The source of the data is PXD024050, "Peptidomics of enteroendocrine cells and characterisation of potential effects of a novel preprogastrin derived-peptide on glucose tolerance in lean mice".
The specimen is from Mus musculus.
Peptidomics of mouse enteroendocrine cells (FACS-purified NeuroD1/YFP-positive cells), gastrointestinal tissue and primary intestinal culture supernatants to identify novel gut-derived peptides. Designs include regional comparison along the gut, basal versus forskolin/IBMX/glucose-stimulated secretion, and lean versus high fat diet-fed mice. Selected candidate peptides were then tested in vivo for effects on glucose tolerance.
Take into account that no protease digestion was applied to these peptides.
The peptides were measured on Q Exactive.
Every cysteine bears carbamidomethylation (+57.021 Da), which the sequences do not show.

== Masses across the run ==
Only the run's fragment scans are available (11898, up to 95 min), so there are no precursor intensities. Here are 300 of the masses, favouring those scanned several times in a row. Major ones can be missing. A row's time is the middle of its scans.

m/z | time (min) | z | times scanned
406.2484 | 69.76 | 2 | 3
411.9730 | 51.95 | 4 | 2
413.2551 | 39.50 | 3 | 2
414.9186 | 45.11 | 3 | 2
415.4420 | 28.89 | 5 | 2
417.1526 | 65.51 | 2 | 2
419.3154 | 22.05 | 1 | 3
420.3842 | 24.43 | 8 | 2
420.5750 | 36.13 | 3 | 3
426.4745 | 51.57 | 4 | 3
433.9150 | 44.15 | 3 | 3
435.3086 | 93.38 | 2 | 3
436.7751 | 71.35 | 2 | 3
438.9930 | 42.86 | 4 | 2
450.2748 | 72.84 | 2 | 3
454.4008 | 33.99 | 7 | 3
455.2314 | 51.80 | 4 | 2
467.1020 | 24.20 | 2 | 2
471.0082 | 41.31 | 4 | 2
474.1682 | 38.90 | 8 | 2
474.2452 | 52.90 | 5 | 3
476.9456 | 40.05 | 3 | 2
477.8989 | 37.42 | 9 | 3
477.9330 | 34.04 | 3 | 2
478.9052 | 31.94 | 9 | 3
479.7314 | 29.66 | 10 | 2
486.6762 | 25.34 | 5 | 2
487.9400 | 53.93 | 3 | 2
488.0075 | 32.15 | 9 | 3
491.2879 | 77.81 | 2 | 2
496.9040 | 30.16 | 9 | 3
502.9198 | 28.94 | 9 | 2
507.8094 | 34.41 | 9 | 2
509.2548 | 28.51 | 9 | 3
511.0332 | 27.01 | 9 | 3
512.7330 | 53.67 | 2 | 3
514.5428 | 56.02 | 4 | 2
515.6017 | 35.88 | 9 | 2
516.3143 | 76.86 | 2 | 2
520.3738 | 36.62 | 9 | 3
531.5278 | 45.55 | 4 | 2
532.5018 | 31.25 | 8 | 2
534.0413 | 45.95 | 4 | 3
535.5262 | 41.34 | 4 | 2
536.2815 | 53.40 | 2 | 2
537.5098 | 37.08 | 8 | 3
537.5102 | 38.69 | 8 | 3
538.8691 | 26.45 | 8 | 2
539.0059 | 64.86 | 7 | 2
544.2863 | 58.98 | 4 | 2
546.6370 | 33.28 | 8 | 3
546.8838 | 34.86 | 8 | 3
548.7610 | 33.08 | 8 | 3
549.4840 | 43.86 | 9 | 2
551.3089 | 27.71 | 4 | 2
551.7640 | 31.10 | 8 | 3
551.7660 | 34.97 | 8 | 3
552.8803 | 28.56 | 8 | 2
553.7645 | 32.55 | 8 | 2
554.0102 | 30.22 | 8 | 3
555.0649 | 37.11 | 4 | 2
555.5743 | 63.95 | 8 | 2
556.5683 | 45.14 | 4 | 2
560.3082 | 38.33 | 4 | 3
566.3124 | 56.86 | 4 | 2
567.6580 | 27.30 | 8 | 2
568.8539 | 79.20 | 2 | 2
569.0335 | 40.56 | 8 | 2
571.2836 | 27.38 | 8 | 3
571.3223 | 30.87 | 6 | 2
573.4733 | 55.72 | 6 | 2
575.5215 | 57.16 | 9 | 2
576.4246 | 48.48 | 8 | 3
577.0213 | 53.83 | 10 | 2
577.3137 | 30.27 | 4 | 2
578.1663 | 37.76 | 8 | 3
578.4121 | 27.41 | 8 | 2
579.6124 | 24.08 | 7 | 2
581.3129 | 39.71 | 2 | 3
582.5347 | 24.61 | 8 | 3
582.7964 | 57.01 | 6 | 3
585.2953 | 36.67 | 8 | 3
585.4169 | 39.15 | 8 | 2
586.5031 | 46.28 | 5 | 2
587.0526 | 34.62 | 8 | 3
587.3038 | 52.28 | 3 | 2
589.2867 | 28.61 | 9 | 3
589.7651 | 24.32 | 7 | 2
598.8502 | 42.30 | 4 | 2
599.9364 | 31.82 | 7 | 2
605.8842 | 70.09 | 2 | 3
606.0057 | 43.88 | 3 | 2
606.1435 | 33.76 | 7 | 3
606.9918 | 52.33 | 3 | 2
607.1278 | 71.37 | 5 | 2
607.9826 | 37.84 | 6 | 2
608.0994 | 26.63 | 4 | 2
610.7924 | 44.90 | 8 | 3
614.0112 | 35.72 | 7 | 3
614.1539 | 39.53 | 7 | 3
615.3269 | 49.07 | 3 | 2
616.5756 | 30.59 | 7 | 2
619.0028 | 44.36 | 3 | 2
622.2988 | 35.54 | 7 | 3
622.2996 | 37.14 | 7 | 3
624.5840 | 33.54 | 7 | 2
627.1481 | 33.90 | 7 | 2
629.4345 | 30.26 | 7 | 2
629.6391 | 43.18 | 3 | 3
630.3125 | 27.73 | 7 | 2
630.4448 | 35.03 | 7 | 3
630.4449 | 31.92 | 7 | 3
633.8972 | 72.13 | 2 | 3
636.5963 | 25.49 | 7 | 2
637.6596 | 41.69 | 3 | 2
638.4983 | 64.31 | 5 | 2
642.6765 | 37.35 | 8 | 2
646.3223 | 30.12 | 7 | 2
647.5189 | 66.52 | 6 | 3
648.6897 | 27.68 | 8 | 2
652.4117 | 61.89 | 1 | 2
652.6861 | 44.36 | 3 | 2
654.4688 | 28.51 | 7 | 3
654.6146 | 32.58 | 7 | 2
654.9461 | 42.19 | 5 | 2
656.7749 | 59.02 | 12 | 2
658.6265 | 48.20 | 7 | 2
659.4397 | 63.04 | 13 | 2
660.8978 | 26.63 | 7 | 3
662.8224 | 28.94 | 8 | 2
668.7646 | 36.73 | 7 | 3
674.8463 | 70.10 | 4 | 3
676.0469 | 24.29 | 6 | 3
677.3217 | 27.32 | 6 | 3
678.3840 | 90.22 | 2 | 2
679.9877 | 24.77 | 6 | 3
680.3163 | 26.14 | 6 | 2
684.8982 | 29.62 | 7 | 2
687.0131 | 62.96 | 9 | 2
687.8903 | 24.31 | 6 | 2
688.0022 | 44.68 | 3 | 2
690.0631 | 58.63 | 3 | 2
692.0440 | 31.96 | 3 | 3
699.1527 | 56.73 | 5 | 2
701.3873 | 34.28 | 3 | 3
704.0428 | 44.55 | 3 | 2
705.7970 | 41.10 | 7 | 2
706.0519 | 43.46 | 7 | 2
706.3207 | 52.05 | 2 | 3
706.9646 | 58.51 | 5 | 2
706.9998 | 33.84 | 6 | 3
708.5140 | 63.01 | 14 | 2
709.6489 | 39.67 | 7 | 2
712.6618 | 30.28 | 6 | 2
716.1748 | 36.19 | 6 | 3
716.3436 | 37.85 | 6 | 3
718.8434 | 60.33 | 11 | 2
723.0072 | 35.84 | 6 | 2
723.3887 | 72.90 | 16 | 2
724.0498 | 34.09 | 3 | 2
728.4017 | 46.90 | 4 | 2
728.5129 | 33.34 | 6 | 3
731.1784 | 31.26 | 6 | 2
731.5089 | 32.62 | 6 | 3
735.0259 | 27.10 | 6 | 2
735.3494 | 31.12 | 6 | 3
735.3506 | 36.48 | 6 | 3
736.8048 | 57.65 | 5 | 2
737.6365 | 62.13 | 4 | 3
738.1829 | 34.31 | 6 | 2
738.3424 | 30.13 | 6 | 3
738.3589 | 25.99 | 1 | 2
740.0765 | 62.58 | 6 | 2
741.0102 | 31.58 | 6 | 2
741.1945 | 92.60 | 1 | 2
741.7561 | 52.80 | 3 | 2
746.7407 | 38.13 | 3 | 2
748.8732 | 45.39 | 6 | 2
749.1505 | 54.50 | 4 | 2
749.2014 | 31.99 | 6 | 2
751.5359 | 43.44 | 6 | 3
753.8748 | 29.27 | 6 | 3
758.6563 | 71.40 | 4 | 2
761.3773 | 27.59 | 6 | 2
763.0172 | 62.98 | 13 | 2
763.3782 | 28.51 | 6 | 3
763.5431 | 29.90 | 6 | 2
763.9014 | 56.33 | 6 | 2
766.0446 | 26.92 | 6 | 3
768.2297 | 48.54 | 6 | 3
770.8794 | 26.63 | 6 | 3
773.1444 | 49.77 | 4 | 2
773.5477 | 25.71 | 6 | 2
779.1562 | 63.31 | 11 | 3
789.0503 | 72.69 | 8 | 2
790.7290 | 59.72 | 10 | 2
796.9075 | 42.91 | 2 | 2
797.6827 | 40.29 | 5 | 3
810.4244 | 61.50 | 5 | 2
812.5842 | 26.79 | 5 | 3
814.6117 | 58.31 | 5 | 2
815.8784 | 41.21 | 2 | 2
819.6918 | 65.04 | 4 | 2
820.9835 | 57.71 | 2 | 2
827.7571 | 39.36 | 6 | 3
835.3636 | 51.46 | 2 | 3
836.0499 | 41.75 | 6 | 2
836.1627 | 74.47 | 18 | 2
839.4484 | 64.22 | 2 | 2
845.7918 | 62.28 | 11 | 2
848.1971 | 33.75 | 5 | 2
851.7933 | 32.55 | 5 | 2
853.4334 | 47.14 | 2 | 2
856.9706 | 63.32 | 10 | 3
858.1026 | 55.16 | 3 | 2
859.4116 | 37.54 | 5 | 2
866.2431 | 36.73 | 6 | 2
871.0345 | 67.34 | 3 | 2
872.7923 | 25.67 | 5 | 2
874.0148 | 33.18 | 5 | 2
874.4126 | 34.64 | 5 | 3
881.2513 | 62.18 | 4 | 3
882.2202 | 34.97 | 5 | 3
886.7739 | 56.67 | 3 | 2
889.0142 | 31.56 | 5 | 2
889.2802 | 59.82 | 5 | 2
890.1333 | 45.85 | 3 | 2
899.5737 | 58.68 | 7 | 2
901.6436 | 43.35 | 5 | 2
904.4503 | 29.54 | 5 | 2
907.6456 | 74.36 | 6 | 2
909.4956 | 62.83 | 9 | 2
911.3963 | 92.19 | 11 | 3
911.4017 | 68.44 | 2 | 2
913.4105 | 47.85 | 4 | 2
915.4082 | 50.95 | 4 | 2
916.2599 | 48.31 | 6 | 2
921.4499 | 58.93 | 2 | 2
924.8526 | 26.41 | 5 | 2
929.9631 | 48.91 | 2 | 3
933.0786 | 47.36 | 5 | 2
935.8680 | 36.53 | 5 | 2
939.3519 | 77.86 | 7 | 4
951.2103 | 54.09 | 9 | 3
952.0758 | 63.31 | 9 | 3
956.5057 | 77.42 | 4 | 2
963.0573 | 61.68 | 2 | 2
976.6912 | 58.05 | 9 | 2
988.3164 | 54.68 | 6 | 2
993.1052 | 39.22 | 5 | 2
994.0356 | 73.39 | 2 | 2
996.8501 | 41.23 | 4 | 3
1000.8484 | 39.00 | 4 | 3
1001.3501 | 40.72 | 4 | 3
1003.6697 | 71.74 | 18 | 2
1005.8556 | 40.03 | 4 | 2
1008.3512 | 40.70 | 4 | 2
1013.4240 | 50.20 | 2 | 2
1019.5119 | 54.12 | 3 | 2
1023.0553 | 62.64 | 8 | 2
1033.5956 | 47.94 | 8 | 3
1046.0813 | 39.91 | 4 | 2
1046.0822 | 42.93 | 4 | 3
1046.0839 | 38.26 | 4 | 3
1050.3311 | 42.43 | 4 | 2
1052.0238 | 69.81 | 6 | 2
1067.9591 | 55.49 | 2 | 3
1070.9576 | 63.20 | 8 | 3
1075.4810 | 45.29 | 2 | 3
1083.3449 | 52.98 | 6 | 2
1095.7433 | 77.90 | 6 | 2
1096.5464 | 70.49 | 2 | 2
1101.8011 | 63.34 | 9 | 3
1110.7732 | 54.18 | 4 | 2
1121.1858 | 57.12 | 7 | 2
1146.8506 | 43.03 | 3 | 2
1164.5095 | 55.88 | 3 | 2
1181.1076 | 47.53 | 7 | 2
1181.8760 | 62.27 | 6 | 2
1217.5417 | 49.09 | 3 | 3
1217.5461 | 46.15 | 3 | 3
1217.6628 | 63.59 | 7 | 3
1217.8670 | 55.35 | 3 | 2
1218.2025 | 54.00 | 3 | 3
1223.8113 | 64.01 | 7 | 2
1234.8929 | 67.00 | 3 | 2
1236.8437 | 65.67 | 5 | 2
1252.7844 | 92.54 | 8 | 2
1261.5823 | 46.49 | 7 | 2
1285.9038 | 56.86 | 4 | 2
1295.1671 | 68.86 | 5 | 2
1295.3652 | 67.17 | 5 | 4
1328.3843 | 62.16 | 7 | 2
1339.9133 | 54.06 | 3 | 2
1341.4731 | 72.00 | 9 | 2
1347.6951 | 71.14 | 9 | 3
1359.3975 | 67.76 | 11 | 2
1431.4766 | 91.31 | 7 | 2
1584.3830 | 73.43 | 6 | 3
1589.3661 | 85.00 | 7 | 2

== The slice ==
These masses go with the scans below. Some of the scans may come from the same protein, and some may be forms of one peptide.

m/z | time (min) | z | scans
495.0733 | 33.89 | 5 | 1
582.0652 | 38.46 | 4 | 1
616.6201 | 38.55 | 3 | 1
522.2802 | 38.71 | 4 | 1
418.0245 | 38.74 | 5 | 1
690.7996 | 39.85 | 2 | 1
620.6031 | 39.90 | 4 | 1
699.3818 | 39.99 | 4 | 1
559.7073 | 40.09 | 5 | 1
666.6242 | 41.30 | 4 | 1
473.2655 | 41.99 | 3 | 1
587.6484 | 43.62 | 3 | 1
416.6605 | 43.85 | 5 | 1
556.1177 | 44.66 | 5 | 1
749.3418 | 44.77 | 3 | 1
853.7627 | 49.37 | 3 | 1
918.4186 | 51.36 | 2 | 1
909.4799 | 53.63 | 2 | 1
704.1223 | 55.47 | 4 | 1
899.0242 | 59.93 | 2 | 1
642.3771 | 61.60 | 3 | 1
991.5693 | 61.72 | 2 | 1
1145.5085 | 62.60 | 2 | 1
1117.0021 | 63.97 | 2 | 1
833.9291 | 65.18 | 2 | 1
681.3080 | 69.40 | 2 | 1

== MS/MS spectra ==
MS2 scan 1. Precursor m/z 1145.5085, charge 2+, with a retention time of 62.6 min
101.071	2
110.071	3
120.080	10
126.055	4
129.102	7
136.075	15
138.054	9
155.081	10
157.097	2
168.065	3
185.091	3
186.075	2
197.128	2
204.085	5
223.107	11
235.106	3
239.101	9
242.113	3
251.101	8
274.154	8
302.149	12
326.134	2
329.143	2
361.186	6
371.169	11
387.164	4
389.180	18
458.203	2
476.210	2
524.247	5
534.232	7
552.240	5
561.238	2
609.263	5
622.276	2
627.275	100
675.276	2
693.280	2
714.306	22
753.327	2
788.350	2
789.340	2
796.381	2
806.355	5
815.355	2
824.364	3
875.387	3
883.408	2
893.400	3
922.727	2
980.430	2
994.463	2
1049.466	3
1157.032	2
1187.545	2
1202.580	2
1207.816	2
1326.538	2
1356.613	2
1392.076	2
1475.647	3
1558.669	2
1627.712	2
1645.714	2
Likeliest peptide: TTSGYSGGLSSSYGGLTSPGFSYG - probable
Identified fragments:
627.275 y6
714.306 y7
389.180 int SPGF
136.075 imm(Y)
302.149 int PGF
223.107 int YS-CO
120.080 imm(F)
155.081 int PG
239.101 y2
251.101 int YS
552.240 int PGFSY
609.263 y6-H2O
806.355 b9-H2O
185.091 b2-H2O
242.113 int SPG
893.400 b10-H2O
824.364 b9
1475.647 b16
235.106 int FS
1187.545 y12-H2O
815.355 y8
796.381 a9
326.134 y3
1645.714 b18-H2O
329.143 b4-H2O
980.430 b11-H2O
693.280 b8-H2O

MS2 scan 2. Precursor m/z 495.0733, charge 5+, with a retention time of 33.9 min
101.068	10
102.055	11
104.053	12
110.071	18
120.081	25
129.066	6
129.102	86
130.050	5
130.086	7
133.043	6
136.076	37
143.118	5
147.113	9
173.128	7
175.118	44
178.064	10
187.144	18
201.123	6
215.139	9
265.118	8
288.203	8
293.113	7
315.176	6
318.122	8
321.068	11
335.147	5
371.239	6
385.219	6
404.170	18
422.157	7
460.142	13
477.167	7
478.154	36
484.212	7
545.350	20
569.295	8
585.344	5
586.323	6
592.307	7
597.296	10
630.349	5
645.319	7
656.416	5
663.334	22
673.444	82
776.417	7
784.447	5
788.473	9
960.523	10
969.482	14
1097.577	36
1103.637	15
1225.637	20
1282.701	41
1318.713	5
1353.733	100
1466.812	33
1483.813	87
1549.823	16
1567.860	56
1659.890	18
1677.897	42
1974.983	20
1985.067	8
Likeliest peptide: IKYEELQTLAGKHGDDLRRTK - secure
Identified fragments:
1353.733 y12
129.102 y1-H2O
673.444 y5
1567.860 y14
1677.897 y15-H2O
1282.701 y11
136.076 imm(Y)
1097.577 y9
1466.812 y13
663.334 b5
187.144 int TL-CO
110.071 imm(H)
102.055 imm(E)
960.523 y8
215.139 int TL
147.113 y1
788.473 y6
265.118 int YE-CO
130.086 y1-NH3
776.417 b6
422.157 int YEE
293.113 int YE
645.319 b5-H2O
385.219 int DLR
586.323 b10-H2O 2+
129.066 int AG
656.416 y5-NH3

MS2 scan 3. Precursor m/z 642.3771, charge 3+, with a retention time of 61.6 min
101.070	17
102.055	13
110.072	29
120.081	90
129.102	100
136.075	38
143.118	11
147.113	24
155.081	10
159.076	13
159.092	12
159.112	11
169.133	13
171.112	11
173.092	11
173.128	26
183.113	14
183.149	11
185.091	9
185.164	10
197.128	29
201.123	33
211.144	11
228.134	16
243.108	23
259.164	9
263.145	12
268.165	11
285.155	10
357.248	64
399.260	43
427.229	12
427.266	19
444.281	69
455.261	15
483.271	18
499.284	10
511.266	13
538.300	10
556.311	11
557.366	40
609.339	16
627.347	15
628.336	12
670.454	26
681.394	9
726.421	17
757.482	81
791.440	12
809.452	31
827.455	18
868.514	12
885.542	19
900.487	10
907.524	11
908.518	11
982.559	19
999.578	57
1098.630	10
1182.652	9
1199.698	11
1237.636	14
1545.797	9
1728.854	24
Likeliest peptide: AGVGGITAVTVNQSLLSPLK - secure
Identified fragments:
129.102 y1-H2O
757.482 y7
444.281 y4
357.248 y3
999.578 y9
557.366 y5
201.123 int VT
809.452 b10-H2O
670.454 y6
173.128 int VT-CO
147.113 y1
243.108 int NQ
885.542 y8
427.266 a6
982.559 y9-NH3
827.455 b10
101.070 a2
726.421 b9
609.339 b8-H2O
228.134 b3
627.347 b8
455.261 b6
183.113 int VT-H2O
868.514 y8-NH3
173.092 int TA
143.118 int GI-CO
171.112 int GI
556.311 b7
211.144 int PL
1199.698 y11
183.149 int PL-CO
908.518 b11-H2O
538.300 b7-H2O
155.081 int TA-H2O
285.155 b4
185.091 int SP

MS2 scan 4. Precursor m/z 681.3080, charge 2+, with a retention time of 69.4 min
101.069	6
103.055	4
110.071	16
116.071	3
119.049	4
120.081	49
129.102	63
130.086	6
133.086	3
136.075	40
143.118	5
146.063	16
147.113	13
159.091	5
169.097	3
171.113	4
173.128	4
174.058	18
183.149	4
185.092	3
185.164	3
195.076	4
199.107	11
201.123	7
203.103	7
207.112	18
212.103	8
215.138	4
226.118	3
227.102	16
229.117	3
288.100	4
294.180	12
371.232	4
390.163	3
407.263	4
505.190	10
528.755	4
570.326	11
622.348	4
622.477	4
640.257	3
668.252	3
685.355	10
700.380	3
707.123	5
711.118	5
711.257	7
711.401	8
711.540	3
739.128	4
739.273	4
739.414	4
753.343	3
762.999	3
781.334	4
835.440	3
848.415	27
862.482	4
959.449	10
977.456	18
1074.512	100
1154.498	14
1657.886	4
Likeliest peptide: (ac)-MNPEYDYLFK - secure
Identified fragments:
1074.512 y8
129.102 y1-H2O
120.081 imm(F)
136.075 imm(Y)
848.415 y6
977.456 y7
174.058 b1
227.102 int PE
146.063 a1
147.113 y1
294.180 y2
570.326 y4
199.107 int PE-CO
505.190 int PEYD
685.355 y5
959.449 y7-H2O
212.103 int NP
130.086 y1-NH3
407.263 y3
288.100 b2
528.755 y8-H2O 2+
781.334 int PEYDYL
668.252 int PEYDY
390.163 int PEY

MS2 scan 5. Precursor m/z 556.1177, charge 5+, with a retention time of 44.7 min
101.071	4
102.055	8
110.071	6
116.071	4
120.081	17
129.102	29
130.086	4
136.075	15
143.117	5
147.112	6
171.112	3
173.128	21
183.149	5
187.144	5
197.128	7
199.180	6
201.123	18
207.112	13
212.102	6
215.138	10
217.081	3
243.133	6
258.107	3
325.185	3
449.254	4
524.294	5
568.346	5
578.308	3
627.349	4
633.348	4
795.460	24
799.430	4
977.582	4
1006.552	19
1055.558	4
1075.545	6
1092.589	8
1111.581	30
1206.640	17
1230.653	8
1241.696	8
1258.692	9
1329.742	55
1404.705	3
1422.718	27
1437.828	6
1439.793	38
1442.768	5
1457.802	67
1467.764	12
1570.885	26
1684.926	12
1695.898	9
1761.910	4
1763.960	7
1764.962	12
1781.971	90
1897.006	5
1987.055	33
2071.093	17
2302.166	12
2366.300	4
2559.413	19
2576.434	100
Likeliest peptide: LSPLKLEVDPNIQAVRTQEKEQIK - probable
Identified fragments:
2576.434 y22
1781.971 y15
1457.802 y12
1329.742 y11
1439.793 y12-H2O
129.102 y1-H2O
1570.885 y13
173.128 a2
2559.413 y22-NH3
201.123 b2
1684.926 y14
1764.962 y15-NH3
215.138 int LE-CO
102.055 imm(E)
1763.960 y15-H2O
212.102 int PN
243.133 int LE
147.112 y1
1897.006 y16
143.117 int AV-CO
101.071 imm(Q)
2366.300 y20
130.086 y1-NH3
171.112 int AV
258.107 int QE
325.185 int PNI

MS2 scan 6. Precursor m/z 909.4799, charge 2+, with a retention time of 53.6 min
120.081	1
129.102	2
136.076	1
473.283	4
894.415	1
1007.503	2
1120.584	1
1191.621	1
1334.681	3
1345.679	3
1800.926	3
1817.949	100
Likeliest peptide: GIIAEVRAQYEDIANR - uncertain
Identified fragments:
1817.949 parent
473.283 y4
1334.681 y11
1345.679 b12
136.076 imm(Y)

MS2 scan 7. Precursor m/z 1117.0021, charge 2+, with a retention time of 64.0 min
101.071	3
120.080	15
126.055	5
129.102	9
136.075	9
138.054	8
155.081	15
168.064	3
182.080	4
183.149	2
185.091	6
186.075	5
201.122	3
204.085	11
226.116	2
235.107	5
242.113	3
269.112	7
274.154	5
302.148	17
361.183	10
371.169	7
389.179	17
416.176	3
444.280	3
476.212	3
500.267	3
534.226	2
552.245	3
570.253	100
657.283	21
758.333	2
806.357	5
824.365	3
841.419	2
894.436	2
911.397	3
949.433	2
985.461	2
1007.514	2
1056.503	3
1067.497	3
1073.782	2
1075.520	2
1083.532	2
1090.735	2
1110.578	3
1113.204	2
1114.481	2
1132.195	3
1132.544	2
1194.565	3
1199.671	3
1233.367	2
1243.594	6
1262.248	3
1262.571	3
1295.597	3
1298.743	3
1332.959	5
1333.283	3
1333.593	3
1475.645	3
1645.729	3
Relative to scan 1, the neutral mass is about 57.01 Da lighter. The peaks in common include scan 1's b9 and b16. Moved by the same mass: scan 1's y6 to 570.253 (y5 here), y7 to 657.283 (y6 here), y8 to 758.333 (y7 here).
Likeliest peptide: TTSGYSGGLSSSYGGLTSPGFSY - probable
Identified fragments:
570.253 y5
657.283 y6
389.179 int SPGF
302.148 int PGF
155.081 int PG
120.080 imm(F)
136.075 imm(Y)
269.112 y2
185.091 b2-H2O
235.107 int FS
806.357 b9-H2O
182.080 y1
201.122 int LS
552.245 y5-H2O
911.397 b10
242.113 int SPG
824.365 b9
1475.645 b16
416.176 y3
1645.729 b18-H2O
985.461 y10
758.333 y7

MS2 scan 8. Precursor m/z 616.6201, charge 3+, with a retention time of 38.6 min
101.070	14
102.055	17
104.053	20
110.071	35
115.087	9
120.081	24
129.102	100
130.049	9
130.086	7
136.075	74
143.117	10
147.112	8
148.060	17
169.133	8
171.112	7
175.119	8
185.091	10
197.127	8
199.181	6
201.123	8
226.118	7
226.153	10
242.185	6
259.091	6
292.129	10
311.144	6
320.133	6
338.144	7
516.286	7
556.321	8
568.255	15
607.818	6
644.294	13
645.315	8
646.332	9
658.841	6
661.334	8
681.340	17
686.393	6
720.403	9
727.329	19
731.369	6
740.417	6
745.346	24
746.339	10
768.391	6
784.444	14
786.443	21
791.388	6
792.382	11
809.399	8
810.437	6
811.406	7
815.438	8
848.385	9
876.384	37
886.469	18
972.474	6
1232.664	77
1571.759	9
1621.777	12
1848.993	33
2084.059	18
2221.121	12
Likeliest peptide: SRAEAETMYQIKYEE - secure
Identified fragments:
136.075 imm(Y)
876.384 b8
745.346 b7
104.053 imm(M)
727.329 b7-H2O
102.055 imm(E)
681.340 y5
148.060 y1
568.255 y4
101.070 imm(Q)
644.294 b6
792.382 y6-NH3
848.385 a8
130.049 y1-H2O
1571.759 b13
809.399 y6
791.388 y6-H2O
259.091 y2-H2O
972.474 y7

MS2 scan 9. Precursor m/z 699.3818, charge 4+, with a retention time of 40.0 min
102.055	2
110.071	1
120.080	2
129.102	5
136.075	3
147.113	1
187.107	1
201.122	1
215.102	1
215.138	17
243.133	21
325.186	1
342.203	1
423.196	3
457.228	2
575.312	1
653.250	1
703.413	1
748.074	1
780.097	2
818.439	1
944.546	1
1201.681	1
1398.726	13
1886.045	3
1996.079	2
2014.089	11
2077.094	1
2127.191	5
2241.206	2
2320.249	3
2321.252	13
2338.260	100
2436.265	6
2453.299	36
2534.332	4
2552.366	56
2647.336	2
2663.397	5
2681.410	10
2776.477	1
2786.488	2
Likeliest peptide: LEVDPNIQAVRTQEKEQIKSLNNK - secure
Identified fragments:
2338.260 y20
2552.366 y22
2453.299 y21
243.133 b2
215.138 a2
2321.252 y20-NH3
2014.089 y17
2681.410 y23
2436.265 y21-NH3
129.102 y1-H2O
2663.397 y23-H2O
2127.191 y18
2534.332 b22
1886.045 y16
2320.249 y20-H2O
780.097 y20 3+
1996.079 y17-H2O
457.228 b4
2241.206 y19
102.055 imm(E)
342.203 b3
215.102 int VD
187.107 int VD-CO
201.122 int SL
818.439 y21 3+
1201.681 y10
575.312 y5
703.413 y6
325.186 int PNI
147.113 y1
944.546 y8

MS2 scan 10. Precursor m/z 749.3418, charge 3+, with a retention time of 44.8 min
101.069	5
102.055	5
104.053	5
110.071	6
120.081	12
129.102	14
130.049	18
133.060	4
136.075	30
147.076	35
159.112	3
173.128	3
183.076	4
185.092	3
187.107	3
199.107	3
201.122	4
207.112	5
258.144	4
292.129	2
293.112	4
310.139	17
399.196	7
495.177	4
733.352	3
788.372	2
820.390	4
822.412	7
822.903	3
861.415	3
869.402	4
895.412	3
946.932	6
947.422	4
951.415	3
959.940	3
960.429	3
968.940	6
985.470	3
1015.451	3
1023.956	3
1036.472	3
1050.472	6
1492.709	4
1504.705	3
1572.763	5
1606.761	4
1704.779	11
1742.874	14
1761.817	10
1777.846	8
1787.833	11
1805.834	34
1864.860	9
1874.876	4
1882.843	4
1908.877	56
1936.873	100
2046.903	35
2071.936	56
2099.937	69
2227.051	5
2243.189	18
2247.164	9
Likeliest peptide: AQYEDIANRSRAEAETMYQ - probable
Identified fragments:
1936.873 b17
2099.937 b18
1908.877 a17
2071.936 a18
147.076 y1
2046.903 y17
1805.834 b16
136.075 imm(Y)
130.049 y1-NH3
310.139 y2
1787.833 b16-H2O
1704.779 b15
1777.846 a16
968.940 b17 2+
1050.472 b18 2+
101.069 imm(Q)
104.053 imm(M)
102.055 imm(E)
293.112 y2-NH3
820.390 y14 2+
183.076 b2-NH3
960.429 b17-NH3 2+
959.940 b17-H2O 2+
1504.705 b13
1015.451 y17-NH3 2+
1023.956 y17 2+
788.372 b14 2+
292.129 y2-H2O

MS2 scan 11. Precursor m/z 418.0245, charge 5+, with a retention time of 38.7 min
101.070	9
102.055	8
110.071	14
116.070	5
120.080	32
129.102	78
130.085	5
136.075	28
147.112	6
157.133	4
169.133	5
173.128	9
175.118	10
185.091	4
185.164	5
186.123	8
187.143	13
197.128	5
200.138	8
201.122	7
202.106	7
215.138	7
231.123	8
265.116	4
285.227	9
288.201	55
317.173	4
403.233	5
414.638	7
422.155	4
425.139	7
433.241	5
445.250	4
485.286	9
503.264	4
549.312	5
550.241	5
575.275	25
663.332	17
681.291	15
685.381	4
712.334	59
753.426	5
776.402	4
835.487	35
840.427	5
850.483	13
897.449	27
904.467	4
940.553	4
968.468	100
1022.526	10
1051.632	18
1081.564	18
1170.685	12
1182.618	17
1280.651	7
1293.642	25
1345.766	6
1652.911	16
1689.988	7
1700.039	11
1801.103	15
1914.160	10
Relative to scan 2, this peptide measures about 385.24 Da lighter. Shared peaks include scan 2's b5. Shifted by that mass: scan 2's y5 to 288.201 (y2 here), y8 to 575.275 (y5 here), y9 to 712.334 (y6 here), y11 to 897.449 (y8 here), y13 to 1081.564 (y10 here).
Likeliest peptide: IKYEELQTLAGKHGDDLR - secure
Identified fragments:
712.334 y6
288.201 y2
136.075 imm(Y)
897.449 y8
575.275 y5
1293.642 y12-NH3
1081.564 y10
663.332 b5
1182.618 y11
110.071 imm(H)
175.118 y1
101.070 imm(Q)
102.055 imm(E)
425.139 int HGDD
840.427 y7
776.402 b14-NH3 2+
422.155 int YEE
503.264 b8 2+
904.467 b7

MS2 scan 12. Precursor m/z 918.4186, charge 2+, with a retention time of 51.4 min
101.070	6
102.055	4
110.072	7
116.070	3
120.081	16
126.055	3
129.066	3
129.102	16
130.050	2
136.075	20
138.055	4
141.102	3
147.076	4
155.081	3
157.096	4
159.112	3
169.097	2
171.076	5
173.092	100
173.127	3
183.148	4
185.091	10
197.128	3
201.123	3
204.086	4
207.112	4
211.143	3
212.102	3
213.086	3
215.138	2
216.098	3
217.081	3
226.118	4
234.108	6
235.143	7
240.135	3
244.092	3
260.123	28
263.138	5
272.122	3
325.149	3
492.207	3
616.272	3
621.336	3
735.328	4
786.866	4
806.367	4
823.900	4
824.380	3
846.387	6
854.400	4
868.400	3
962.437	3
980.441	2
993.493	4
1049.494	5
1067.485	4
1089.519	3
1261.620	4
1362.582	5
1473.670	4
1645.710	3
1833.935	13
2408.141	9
Relative to scan 7, this peptide measures about 397.17 Da lighter. Recurring here: scan 7's b9. Shifted by that mass: that scan's y5 to 173.092 (y2 here), y6 to 260.123 (y3 here).
Likeliest peptide: TTSGYSGGLSSSYGGLTSPG - uncertain
Identified fragments:
173.092 y2
260.123 y3
136.075 imm(Y)
185.091 b2-H2O
1362.582 b15
1067.485 b12-H2O
806.367 b9-H2O
272.122 b3-H2O
824.380 b9
173.127 int LS-CO
201.123 int LS
155.081 y2-H2O
197.128 int LT-H2O
492.207 b5-H2O
1645.710 b18-H2O
980.441 b11-H2O
215.138 int LT

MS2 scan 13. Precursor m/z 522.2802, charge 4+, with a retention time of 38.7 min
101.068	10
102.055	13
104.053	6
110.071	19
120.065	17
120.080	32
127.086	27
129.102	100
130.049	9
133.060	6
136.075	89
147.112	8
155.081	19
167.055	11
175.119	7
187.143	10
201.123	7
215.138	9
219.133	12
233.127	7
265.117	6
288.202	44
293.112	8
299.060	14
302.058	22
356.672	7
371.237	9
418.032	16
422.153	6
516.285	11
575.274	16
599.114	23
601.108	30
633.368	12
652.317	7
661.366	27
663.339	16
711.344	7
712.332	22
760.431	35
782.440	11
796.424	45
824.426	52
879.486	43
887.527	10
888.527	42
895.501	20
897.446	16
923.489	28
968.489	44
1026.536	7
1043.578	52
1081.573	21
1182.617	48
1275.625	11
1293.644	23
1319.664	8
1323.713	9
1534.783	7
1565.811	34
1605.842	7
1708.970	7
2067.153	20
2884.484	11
Same neutral mass as scan 11, in a different charge state and at about the same time. Recurring here: scan 11's b5, y1, y2, y5, y6, y8, y10 and y11.
Likeliest peptide: IKYEELQTLAGKHGDDLR - secure
Identified fragments:
136.075 imm(Y)
1182.617 y11
288.202 y2
968.489 y9
1293.644 y12-NH3
712.332 y6
1081.573 y10
110.071 imm(H)
663.339 b5
897.446 y8
575.274 y5
102.055 imm(E)
516.285 b4-H2O
175.119 y1
1534.783 y14-H2O
356.672 y6 2+
422.153 int YEE

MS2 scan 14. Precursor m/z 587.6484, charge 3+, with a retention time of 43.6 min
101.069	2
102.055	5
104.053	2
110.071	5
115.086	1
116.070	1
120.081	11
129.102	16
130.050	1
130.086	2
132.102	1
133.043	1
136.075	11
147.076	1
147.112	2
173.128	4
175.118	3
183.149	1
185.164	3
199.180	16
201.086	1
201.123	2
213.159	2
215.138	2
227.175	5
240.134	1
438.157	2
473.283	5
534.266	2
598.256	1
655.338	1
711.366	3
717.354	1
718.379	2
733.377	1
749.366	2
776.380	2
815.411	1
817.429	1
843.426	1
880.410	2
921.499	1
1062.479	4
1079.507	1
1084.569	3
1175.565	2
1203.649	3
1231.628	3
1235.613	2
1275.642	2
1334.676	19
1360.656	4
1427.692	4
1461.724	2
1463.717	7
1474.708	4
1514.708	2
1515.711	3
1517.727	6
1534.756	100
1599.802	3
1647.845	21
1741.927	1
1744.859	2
Likeliest peptide: IIAEVRAQYEDIANR - secure
Identified fragments:
1534.756 y13
1647.845 y14
1334.676 y11
199.180 a2
136.075 imm(Y)
1463.717 y12
1517.727 y13-NH3
473.283 y4
227.175 b2
102.055 imm(E)
1062.479 y9-NH3
175.118 y1
1235.613 y10
101.069 imm(Q)
880.410 y7
201.086 int AE
815.411 y14-H2O 2+
717.354 y6
1079.507 y9

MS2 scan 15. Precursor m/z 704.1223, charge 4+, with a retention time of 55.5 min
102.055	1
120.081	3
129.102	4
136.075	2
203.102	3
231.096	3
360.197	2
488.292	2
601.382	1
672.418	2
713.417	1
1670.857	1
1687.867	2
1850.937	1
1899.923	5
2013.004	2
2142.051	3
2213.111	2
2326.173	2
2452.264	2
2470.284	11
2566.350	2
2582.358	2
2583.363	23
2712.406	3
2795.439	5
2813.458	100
Likeliest peptide: TEISEMNRNINRLQAEIEALKGQR - probable
Identified fragments:
2813.458 parent
2583.363 y22
2470.284 y21
1899.923 b16
231.096 b2
2712.406 y23
2142.051 b18
203.102 a2
2566.350 y22-NH3
488.292 y4
2326.173 b20
360.197 y3
672.418 y6
2013.004 b17
2452.264 y21-H2O
102.055 imm(E)

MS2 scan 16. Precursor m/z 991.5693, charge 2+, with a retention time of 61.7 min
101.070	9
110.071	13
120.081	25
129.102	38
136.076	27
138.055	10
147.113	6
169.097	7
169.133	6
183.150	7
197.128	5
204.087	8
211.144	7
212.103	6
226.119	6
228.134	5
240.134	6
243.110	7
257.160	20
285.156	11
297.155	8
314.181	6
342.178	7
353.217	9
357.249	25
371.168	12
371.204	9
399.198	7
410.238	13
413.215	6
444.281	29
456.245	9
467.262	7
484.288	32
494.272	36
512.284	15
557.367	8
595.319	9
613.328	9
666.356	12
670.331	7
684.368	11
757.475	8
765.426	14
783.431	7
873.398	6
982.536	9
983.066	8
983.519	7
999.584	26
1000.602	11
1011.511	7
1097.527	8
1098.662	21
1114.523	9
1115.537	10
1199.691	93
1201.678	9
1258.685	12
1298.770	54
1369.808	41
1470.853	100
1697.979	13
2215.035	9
Relative to scan 3, this peptide measures about 57.01 Da heavier. Shared peaks include scan 3's y1, y3, y4, y5, y7, y9 and y11. Shifted by that mass: that scan's b3 to 285.156 (b4 here), b4 to 342.178 (b5 here), b6 to 512.284 (b7 here), b7 to 613.328 (b8 here), b8 to 684.368 (b9 here).
Likeliest peptide: GAGVGGITAVTVNQSLLSPLK - secure
Identified fragments:
1470.853 y14
1199.691 y11
1298.770 y12
1369.808 y13
129.102 y1-H2O
494.272 b7-H2O
484.288 a7
444.281 y4
999.584 y9
357.249 y3
1098.662 y10
257.160 a4
512.284 b7
765.426 b10-H2O
1697.979 y17
666.356 b9-H2O
684.368 b9
285.156 b4
595.319 b8-H2O
371.204 a6
101.070 a2
613.328 b8
557.367 y5
757.475 y7
243.110 int NQ
399.198 b6
342.178 b5
211.144 int PL
783.431 b10
183.150 int PL-CO
314.181 a5
147.113 y1
228.134 int AGV

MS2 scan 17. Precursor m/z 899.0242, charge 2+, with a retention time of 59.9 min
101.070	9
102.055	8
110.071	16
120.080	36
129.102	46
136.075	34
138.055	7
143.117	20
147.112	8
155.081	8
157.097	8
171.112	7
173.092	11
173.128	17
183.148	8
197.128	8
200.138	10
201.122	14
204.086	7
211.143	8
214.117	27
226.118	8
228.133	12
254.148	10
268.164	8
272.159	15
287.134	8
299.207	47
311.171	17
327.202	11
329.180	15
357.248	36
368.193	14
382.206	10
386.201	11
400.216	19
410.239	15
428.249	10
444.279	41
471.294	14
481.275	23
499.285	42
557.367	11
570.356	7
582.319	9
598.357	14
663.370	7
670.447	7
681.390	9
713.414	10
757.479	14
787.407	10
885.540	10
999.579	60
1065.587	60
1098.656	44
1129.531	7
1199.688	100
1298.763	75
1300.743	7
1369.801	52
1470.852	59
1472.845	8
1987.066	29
Against scan 3, the neutral mass is about 128.08 Da lighter. Recurring here: scan 3's y3, y4, y5, y6, y7, y8, y9 and y11. Moved by the same mass: scan 3's b9 to 598.357 (b7 here).
Likeliest peptide: VGGITAVTVNQSLLSPLK - secure
Identified fragments:
1199.688 y11
1298.763 y12
999.579 y9
1470.852 y14
1369.801 y13
299.207 a4
129.102 a2
1098.656 y10
499.285 b6
444.279 y4
357.248 y3
214.117 b3
481.275 b6-H2O
143.117 int GI-CO
173.128 int VT-CO
311.171 int QSL-H2O
272.159 int GIT
329.180 int QSL
410.239 b5-H2O
757.479 y7
471.294 a6
201.122 int VT
598.357 b7
228.133 int GGI
327.202 b4
173.092 int TA
557.367 y5
254.148 int GIT-H2O
885.540 y8
428.249 b5
101.070 imm(Q)
681.390 b8-H2O
147.112 y1
155.081 int TA-H2O
157.097 b2
211.143 int PL
183.148 int PL-CO
670.447 y6
570.356 a7
171.112 int GI

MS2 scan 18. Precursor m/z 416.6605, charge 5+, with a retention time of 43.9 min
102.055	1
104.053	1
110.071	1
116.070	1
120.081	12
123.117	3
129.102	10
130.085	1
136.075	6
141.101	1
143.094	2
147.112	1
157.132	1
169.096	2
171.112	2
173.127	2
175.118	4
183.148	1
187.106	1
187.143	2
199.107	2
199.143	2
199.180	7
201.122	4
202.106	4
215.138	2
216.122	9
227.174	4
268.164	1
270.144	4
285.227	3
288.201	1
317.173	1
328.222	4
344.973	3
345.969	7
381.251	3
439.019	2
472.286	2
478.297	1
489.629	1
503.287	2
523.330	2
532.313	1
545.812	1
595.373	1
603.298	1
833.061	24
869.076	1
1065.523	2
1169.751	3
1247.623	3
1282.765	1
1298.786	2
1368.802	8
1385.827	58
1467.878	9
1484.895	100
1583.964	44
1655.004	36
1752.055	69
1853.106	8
Likeliest peptide: LITPAVVSERLKIRGSLAR - secure
Identified fragments:
1484.895 y13
1752.055 y16
1385.827 y12
1583.964 y14
1655.004 y15
1467.878 y13-NH3
1368.802 y12-NH3
1853.106 y17
199.180 a2
227.174 b2
175.118 y1
270.144 int TPA
328.222 b3
201.122 int SL
1169.751 y10
169.096 int PA
199.143 int VV
1298.786 y11
173.127 int SL-CO
187.143 int IT-CO
215.138 int IT
171.112 int AV
199.107 int TP
503.287 y5
102.055 imm(E)
595.373 b6
478.297 b5-H2O
187.106 int VS
141.101 int PA-CO
268.164 int PAV

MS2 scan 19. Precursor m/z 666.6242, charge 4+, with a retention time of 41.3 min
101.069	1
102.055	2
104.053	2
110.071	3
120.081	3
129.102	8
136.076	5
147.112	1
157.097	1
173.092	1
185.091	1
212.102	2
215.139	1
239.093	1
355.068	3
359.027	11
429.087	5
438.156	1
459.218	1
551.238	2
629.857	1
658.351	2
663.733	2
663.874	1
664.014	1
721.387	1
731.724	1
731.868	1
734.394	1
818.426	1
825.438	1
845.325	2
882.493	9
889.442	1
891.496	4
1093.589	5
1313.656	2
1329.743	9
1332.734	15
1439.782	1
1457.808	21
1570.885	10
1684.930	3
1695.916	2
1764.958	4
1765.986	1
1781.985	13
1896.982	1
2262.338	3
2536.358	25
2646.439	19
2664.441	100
Compared with scan 5, this peptide measures about 113.08 Da lighter. Shared peaks include scan 5's y1, y11, y12, y13, y14 and y15.
Likeliest peptide: SPLKLEVDPNIQAVRTQEKEQIK - probable
Identified fragments:
1457.808 y12
1781.985 y15
1570.885 y13
1329.743 y11
882.493 b8
129.102 y1-H2O
1093.589 b10
1764.958 y15-NH3
891.496 y15 2+
1684.930 y14
102.055 imm(E)
1439.782 y12-H2O
157.097 a2
629.857 y10 2+
185.091 b2
147.112 y1
101.069 imm(Q)

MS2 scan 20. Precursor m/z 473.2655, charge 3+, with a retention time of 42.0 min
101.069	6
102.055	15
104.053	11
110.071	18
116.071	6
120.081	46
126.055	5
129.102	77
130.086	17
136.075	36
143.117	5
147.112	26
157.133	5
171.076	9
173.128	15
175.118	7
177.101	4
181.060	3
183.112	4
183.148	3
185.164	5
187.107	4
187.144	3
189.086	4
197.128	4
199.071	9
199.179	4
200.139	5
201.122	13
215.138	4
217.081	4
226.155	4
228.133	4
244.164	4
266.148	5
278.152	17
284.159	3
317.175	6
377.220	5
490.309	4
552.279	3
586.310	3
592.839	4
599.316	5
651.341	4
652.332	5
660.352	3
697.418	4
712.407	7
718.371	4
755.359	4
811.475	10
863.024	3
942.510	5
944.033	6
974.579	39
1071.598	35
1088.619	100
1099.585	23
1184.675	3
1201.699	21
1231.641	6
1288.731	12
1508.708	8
Likeliest peptide: ESINSRLQLVMK - secure
Identified fragments:
1088.619 y9
129.102 y1-H2O
974.579 y8
1071.598 y9-NH3
147.112 y1
1201.699 y10
130.086 y1-NH3
278.152 y2
173.128 int SI-CO
102.055 a1
201.122 int SI
1288.731 y11
104.053 imm(M)
199.071 b2-H2O
101.069 imm(Q)
377.220 y3
200.139 int IN-CO
183.112 int SI-H2O
490.309 y4
189.086 a2
592.839 y10-NH3 2+
217.081 b2
228.133 int IN
1184.675 y10-NH3

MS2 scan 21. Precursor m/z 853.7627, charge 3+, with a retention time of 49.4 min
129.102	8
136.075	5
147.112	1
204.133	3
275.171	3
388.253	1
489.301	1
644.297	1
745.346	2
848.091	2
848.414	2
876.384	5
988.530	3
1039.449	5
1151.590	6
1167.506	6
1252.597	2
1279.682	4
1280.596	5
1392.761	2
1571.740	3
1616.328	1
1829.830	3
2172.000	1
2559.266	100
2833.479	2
Compared with scan 8, this peptide measures about 711.43 Da heavier. Shared peaks include that scan's b6, b7, b8 and b13. Shifted by that mass: scan 8's y4 to 1279.682 (y11 here), y5 to 1392.761 (y12 here).
Likeliest peptide: SRAEAETMYQIKYEELQTLAGK - secure
Identified fragments:
2559.266 parent
129.102 y1-H2O
1167.506 b10
1151.590 y10
136.075 imm(Y)
1039.449 b9
1280.596 b11
876.384 b8
1279.682 y11
1571.740 b13
275.171 y3
204.133 y2
1829.830 b15
988.530 y9
1252.597 a11
745.346 b7
848.091 parent-NH3 3+
1392.761 y12
644.297 b6
489.301 y5
147.112 y1
388.253 y4

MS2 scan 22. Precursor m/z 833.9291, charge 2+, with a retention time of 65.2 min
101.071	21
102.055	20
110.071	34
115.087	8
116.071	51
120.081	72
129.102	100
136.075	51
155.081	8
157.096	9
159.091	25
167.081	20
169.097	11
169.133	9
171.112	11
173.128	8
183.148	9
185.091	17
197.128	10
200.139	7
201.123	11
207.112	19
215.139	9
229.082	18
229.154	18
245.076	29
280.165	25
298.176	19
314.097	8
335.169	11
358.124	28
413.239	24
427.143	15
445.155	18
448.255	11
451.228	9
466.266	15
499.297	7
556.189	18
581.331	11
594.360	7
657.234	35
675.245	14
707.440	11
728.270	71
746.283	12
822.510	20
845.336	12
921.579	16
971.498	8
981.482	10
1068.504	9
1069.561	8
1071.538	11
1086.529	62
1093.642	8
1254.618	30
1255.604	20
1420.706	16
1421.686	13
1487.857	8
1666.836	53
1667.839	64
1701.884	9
Likeliest peptide: (ac)-ADESETAVKLPAPSLP - secure
Identified fragments:
728.270 b7-H2O
1086.529 b10
116.071 y1
657.234 b6-H2O
1254.618 b12
245.076 int DE
358.124 b3
413.239 y4
822.510 y8
167.081 int PS-H2O
102.055 imm(E)
298.176 y3-H2O
229.154 y2
556.189 b5-H2O
229.082 b2
445.155 b4
185.091 int PS
921.579 y9
1420.706 b14-H2O
466.266 y5-H2O
427.143 b4-H2O
675.245 b6
1421.686 b14-NH3
746.283 b7
581.331 y6
171.112 int AV
169.097 int PA
201.123 int SL
157.096 int PS-CO
173.128 int SL-CO

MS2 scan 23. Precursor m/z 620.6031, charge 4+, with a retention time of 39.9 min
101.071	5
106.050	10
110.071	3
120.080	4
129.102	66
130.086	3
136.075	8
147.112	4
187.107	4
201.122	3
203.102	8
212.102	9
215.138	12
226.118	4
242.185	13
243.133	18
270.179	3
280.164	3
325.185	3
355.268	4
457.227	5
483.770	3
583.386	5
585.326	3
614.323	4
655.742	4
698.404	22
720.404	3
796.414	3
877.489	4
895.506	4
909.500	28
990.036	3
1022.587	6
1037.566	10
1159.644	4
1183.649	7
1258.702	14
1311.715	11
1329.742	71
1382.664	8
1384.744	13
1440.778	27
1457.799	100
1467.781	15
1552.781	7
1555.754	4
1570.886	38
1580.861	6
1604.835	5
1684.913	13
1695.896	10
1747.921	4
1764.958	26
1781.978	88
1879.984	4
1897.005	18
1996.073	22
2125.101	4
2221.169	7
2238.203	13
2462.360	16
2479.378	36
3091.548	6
Relative to scan 19, this peptide measures about 184.08 Da lighter. Shared peaks include that scan's y1, y11, y12, y13, y14 and y15. Shifted by that mass: that scan's b8 to 698.404 (b6 here), b10 to 909.500 (b8 here).
Likeliest peptide: LKLEVDPNIQAVRTQEKEQIK - secure
Identified fragments:
1457.799 y12
1781.978 y15
1329.742 y11
129.102 y1-H2O
1570.886 y13
2479.378 parent
909.500 b8
1440.778 y12-NH3
1764.958 y15-NH3
1996.073 y17
698.404 b6
243.133 int LE
1897.005 y16
1258.702 y10
1684.913 y14
242.185 b2
2238.203 y19
215.138 int LE-CO
1037.566 b18-H2O 2+
212.102 int PN
2221.169 y19-NH3
1183.649 y20 2+
1022.587 b9
457.227 int LEVD
101.071 imm(Q)
1159.644 y9
1879.984 y16-NH3
355.268 b3
2125.101 y18
147.112 y1
130.086 y1-NH3
720.404 y12-H2O 2+
990.036 y17-NH3 2+
325.185 int PNI

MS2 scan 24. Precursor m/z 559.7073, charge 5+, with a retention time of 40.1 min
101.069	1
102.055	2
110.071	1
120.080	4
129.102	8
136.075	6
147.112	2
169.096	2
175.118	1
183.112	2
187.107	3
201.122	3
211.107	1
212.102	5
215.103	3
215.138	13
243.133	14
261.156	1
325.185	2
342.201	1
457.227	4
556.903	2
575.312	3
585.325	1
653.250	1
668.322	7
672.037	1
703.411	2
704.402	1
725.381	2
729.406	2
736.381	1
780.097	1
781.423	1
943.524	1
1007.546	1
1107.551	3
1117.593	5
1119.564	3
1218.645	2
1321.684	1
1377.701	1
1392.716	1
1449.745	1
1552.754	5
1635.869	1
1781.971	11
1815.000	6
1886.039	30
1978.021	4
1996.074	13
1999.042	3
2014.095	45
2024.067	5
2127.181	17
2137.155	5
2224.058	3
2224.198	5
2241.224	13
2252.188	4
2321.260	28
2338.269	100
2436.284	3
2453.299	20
Same neutral mass as scan 9, at another charge and at about the same time. Recurring here: scan 9's y6, y16, y17, y18, y19, y20, y20 3+ and y21.
Likeliest peptide: LEVDPNIQAVRTQEKEQIKSLNNK - secure
Identified fragments:
2338.269 y20
2014.095 y17
1886.039 y16
2321.260 y20-NH3
2453.299 y21
2127.181 y18
243.133 b2
215.138 a2
1996.074 y17-H2O
2241.224 y19
129.102 y1-H2O
668.322 b6
1815.000 y15
212.102 int PN
2224.198 y19-NH3
457.227 b4
215.103 int VD
201.122 int SL
2436.284 y21-NH3
575.312 y5
187.107 int VD-CO
102.055 imm(E)
1218.645 b11-NH3
183.112 int SL-H2O
703.411 y6
325.185 int PNI
147.112 y1
672.037 y17 3+
780.097 y20 3+
1007.546 y17 2+
342.201 b3
261.156 y2
943.524 y16 2+

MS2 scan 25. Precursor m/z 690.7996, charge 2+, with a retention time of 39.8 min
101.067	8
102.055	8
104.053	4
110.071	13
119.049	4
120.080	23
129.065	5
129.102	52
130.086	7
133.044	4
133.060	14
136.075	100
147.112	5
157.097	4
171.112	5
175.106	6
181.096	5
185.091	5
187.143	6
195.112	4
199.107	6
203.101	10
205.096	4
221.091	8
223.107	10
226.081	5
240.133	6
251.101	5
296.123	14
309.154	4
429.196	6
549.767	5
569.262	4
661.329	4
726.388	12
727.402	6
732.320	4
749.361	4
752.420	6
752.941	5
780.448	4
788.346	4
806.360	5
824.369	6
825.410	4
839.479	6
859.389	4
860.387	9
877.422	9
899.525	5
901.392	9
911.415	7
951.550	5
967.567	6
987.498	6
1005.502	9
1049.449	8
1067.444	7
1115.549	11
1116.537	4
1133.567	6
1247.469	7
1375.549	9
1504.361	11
Against scan 7, the neutral mass is about 852.40 Da lighter. The peaks in common include scan 7's b9 and b10. Shifted by that mass: scan 7's y10 to 133.060 (y2 here).
Likeliest peptide: TTSGYSGGLSSSYGG - probable
Identified fragments:
136.075 imm(Y)
133.060 y2
296.123 y3
203.101 b2
911.415 b10
1067.444 b12-H2O
175.106 a2
824.369 b9
185.091 b2-H2O
806.360 b9-H2O

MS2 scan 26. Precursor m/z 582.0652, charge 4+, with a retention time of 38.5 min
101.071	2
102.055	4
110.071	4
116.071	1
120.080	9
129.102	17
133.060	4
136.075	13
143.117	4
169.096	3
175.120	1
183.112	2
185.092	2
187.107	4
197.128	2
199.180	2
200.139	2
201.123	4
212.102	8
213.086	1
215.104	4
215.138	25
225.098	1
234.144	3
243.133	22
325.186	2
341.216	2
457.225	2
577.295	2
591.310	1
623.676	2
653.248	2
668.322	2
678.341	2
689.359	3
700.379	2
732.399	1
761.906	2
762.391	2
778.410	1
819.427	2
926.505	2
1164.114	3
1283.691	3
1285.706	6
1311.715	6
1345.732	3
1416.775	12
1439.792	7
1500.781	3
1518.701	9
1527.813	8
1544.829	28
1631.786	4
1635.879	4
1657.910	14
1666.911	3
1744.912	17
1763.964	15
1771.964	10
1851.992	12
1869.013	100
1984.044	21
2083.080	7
Compared with scan 9, this peptide measures about 469.27 Da lighter. Shared peaks include that scan's b2 and b4. Shifted by that mass: that scan's y6 to 234.144 (y2 here), y16 to 1416.775 (y12 here), y17 to 1544.829 (y13 here), y18 to 1657.910 (y14 here), y19 to 1771.964 (y15 here).
Likeliest peptide: LEVDPNIQAVRTQEKEQIKS - probable
Identified fragments:
1869.013 y16
1544.829 y13
215.138 a2
243.133 b2
1984.044 y17
1657.910 y14
1851.992 y16-NH3
1416.775 y12
1771.964 y15
1527.813 y13-NH3
212.102 int PN
102.055 imm(E)
1345.732 y11
234.144 y2
325.186 int PNI
668.322 b6
101.071 imm(Q)
623.676 y16 3+
700.379 y12-NH3 2+
185.092 int DP-CO
926.505 y16-NH3 2+
457.225 b4
213.086 int DP

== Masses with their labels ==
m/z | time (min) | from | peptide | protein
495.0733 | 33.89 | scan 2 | IKYEELQTLAGKHGDDLRRTK | Krt8 (or a close relative)
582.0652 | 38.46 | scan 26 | LEVDPNIQAVRTQEKEQIKS | Krt8 (or a close relative)
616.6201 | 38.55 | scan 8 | SRAEAETMYQIKYEE | Krt8 (or a close relative)
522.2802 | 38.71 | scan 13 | IKYEELQTLAGKHGDDLR | Krt8 (or a close relative)
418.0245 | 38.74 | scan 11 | IKYEELQTLAGKHGDDLR | Krt8 (or a close relative)
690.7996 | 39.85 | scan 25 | TTSGYSGGLSSSYGG | Krt8 (or a close relative)
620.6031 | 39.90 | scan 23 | LKLEVDPNIQAVRTQEKEQIK | Krt8 (or a close relative)
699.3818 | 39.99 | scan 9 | LEVDPNIQAVRTQEKEQIKSLNNK | Krt8 (or a close relative)
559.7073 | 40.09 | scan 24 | LEVDPNIQAVRTQEKEQIKSLNNK | Krt8 (or a close relative)
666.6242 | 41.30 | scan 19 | SPLKLEVDPNIQAVRTQEKEQIK | Krt8 (or a close relative)
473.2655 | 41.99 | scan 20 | ESINSRLQLVMK | Rpl30
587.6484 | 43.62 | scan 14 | IIAEVRAQYEDIANR | Krt8 (or a close relative)
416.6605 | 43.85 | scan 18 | LITPAVVSERLKIRGSLAR | Rps25
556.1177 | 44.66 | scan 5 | LSPLKLEVDPNIQAVRTQEKEQIK | Krt8 (or a close relative)
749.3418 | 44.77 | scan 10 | AQYEDIANRSRAEAETMYQ | Krt8 (or a close relative)
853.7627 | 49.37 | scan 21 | SRAEAETMYQIKYEELQTLAGK | Krt8 (or a close relative)
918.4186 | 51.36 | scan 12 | TTSGYSGGLSSSYGGLTSPG (uncertain) | Krt8 (or a close relative), if the peptide is right
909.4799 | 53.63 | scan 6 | GIIAEVRAQYEDIANR (uncertain) | Krt8 (or a close relative), if the peptide is right
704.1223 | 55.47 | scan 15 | TEISEMNRNINRLQAEIEALKGQR | Krt8 (or a close relative)
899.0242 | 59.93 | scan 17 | VGGITAVTVNQSLLSPLK | Krt8 (or a close relative)
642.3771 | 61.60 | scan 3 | AGVGGITAVTVNQSLLSPLK | Krt8 (or a close relative)
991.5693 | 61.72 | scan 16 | GAGVGGITAVTVNQSLLSPLK | Krt8 (or a close relative)
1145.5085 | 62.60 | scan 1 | TTSGYSGGLSSSYGGLTSPGFSYG | Krt8 (or a close relative)
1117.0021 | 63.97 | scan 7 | TTSGYSGGLSSSYGGLTSPGFSY | Krt8 (or a close relative)
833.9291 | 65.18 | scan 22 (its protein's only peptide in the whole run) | (ac)-ADESETAVKLPAPSLP | Nmt1 (rests on one peptide)
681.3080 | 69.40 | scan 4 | (ac)-MNPEYDYLFK | Rab1a (or a close relative)

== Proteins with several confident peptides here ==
- Scans 1, 2, 3, 5, 7, 8, 9, 10, 11, 13, 14, 15, 16, 17, 19, 21, 23, 24, 25 and 26: 18 peptides of Keratin, type II cytoskeletal 8 (Krt8, P11679). These scans cover residues 63-107, 265-334 and 421-444 of its 490 residues. Scans 6 and 12 may belong here too.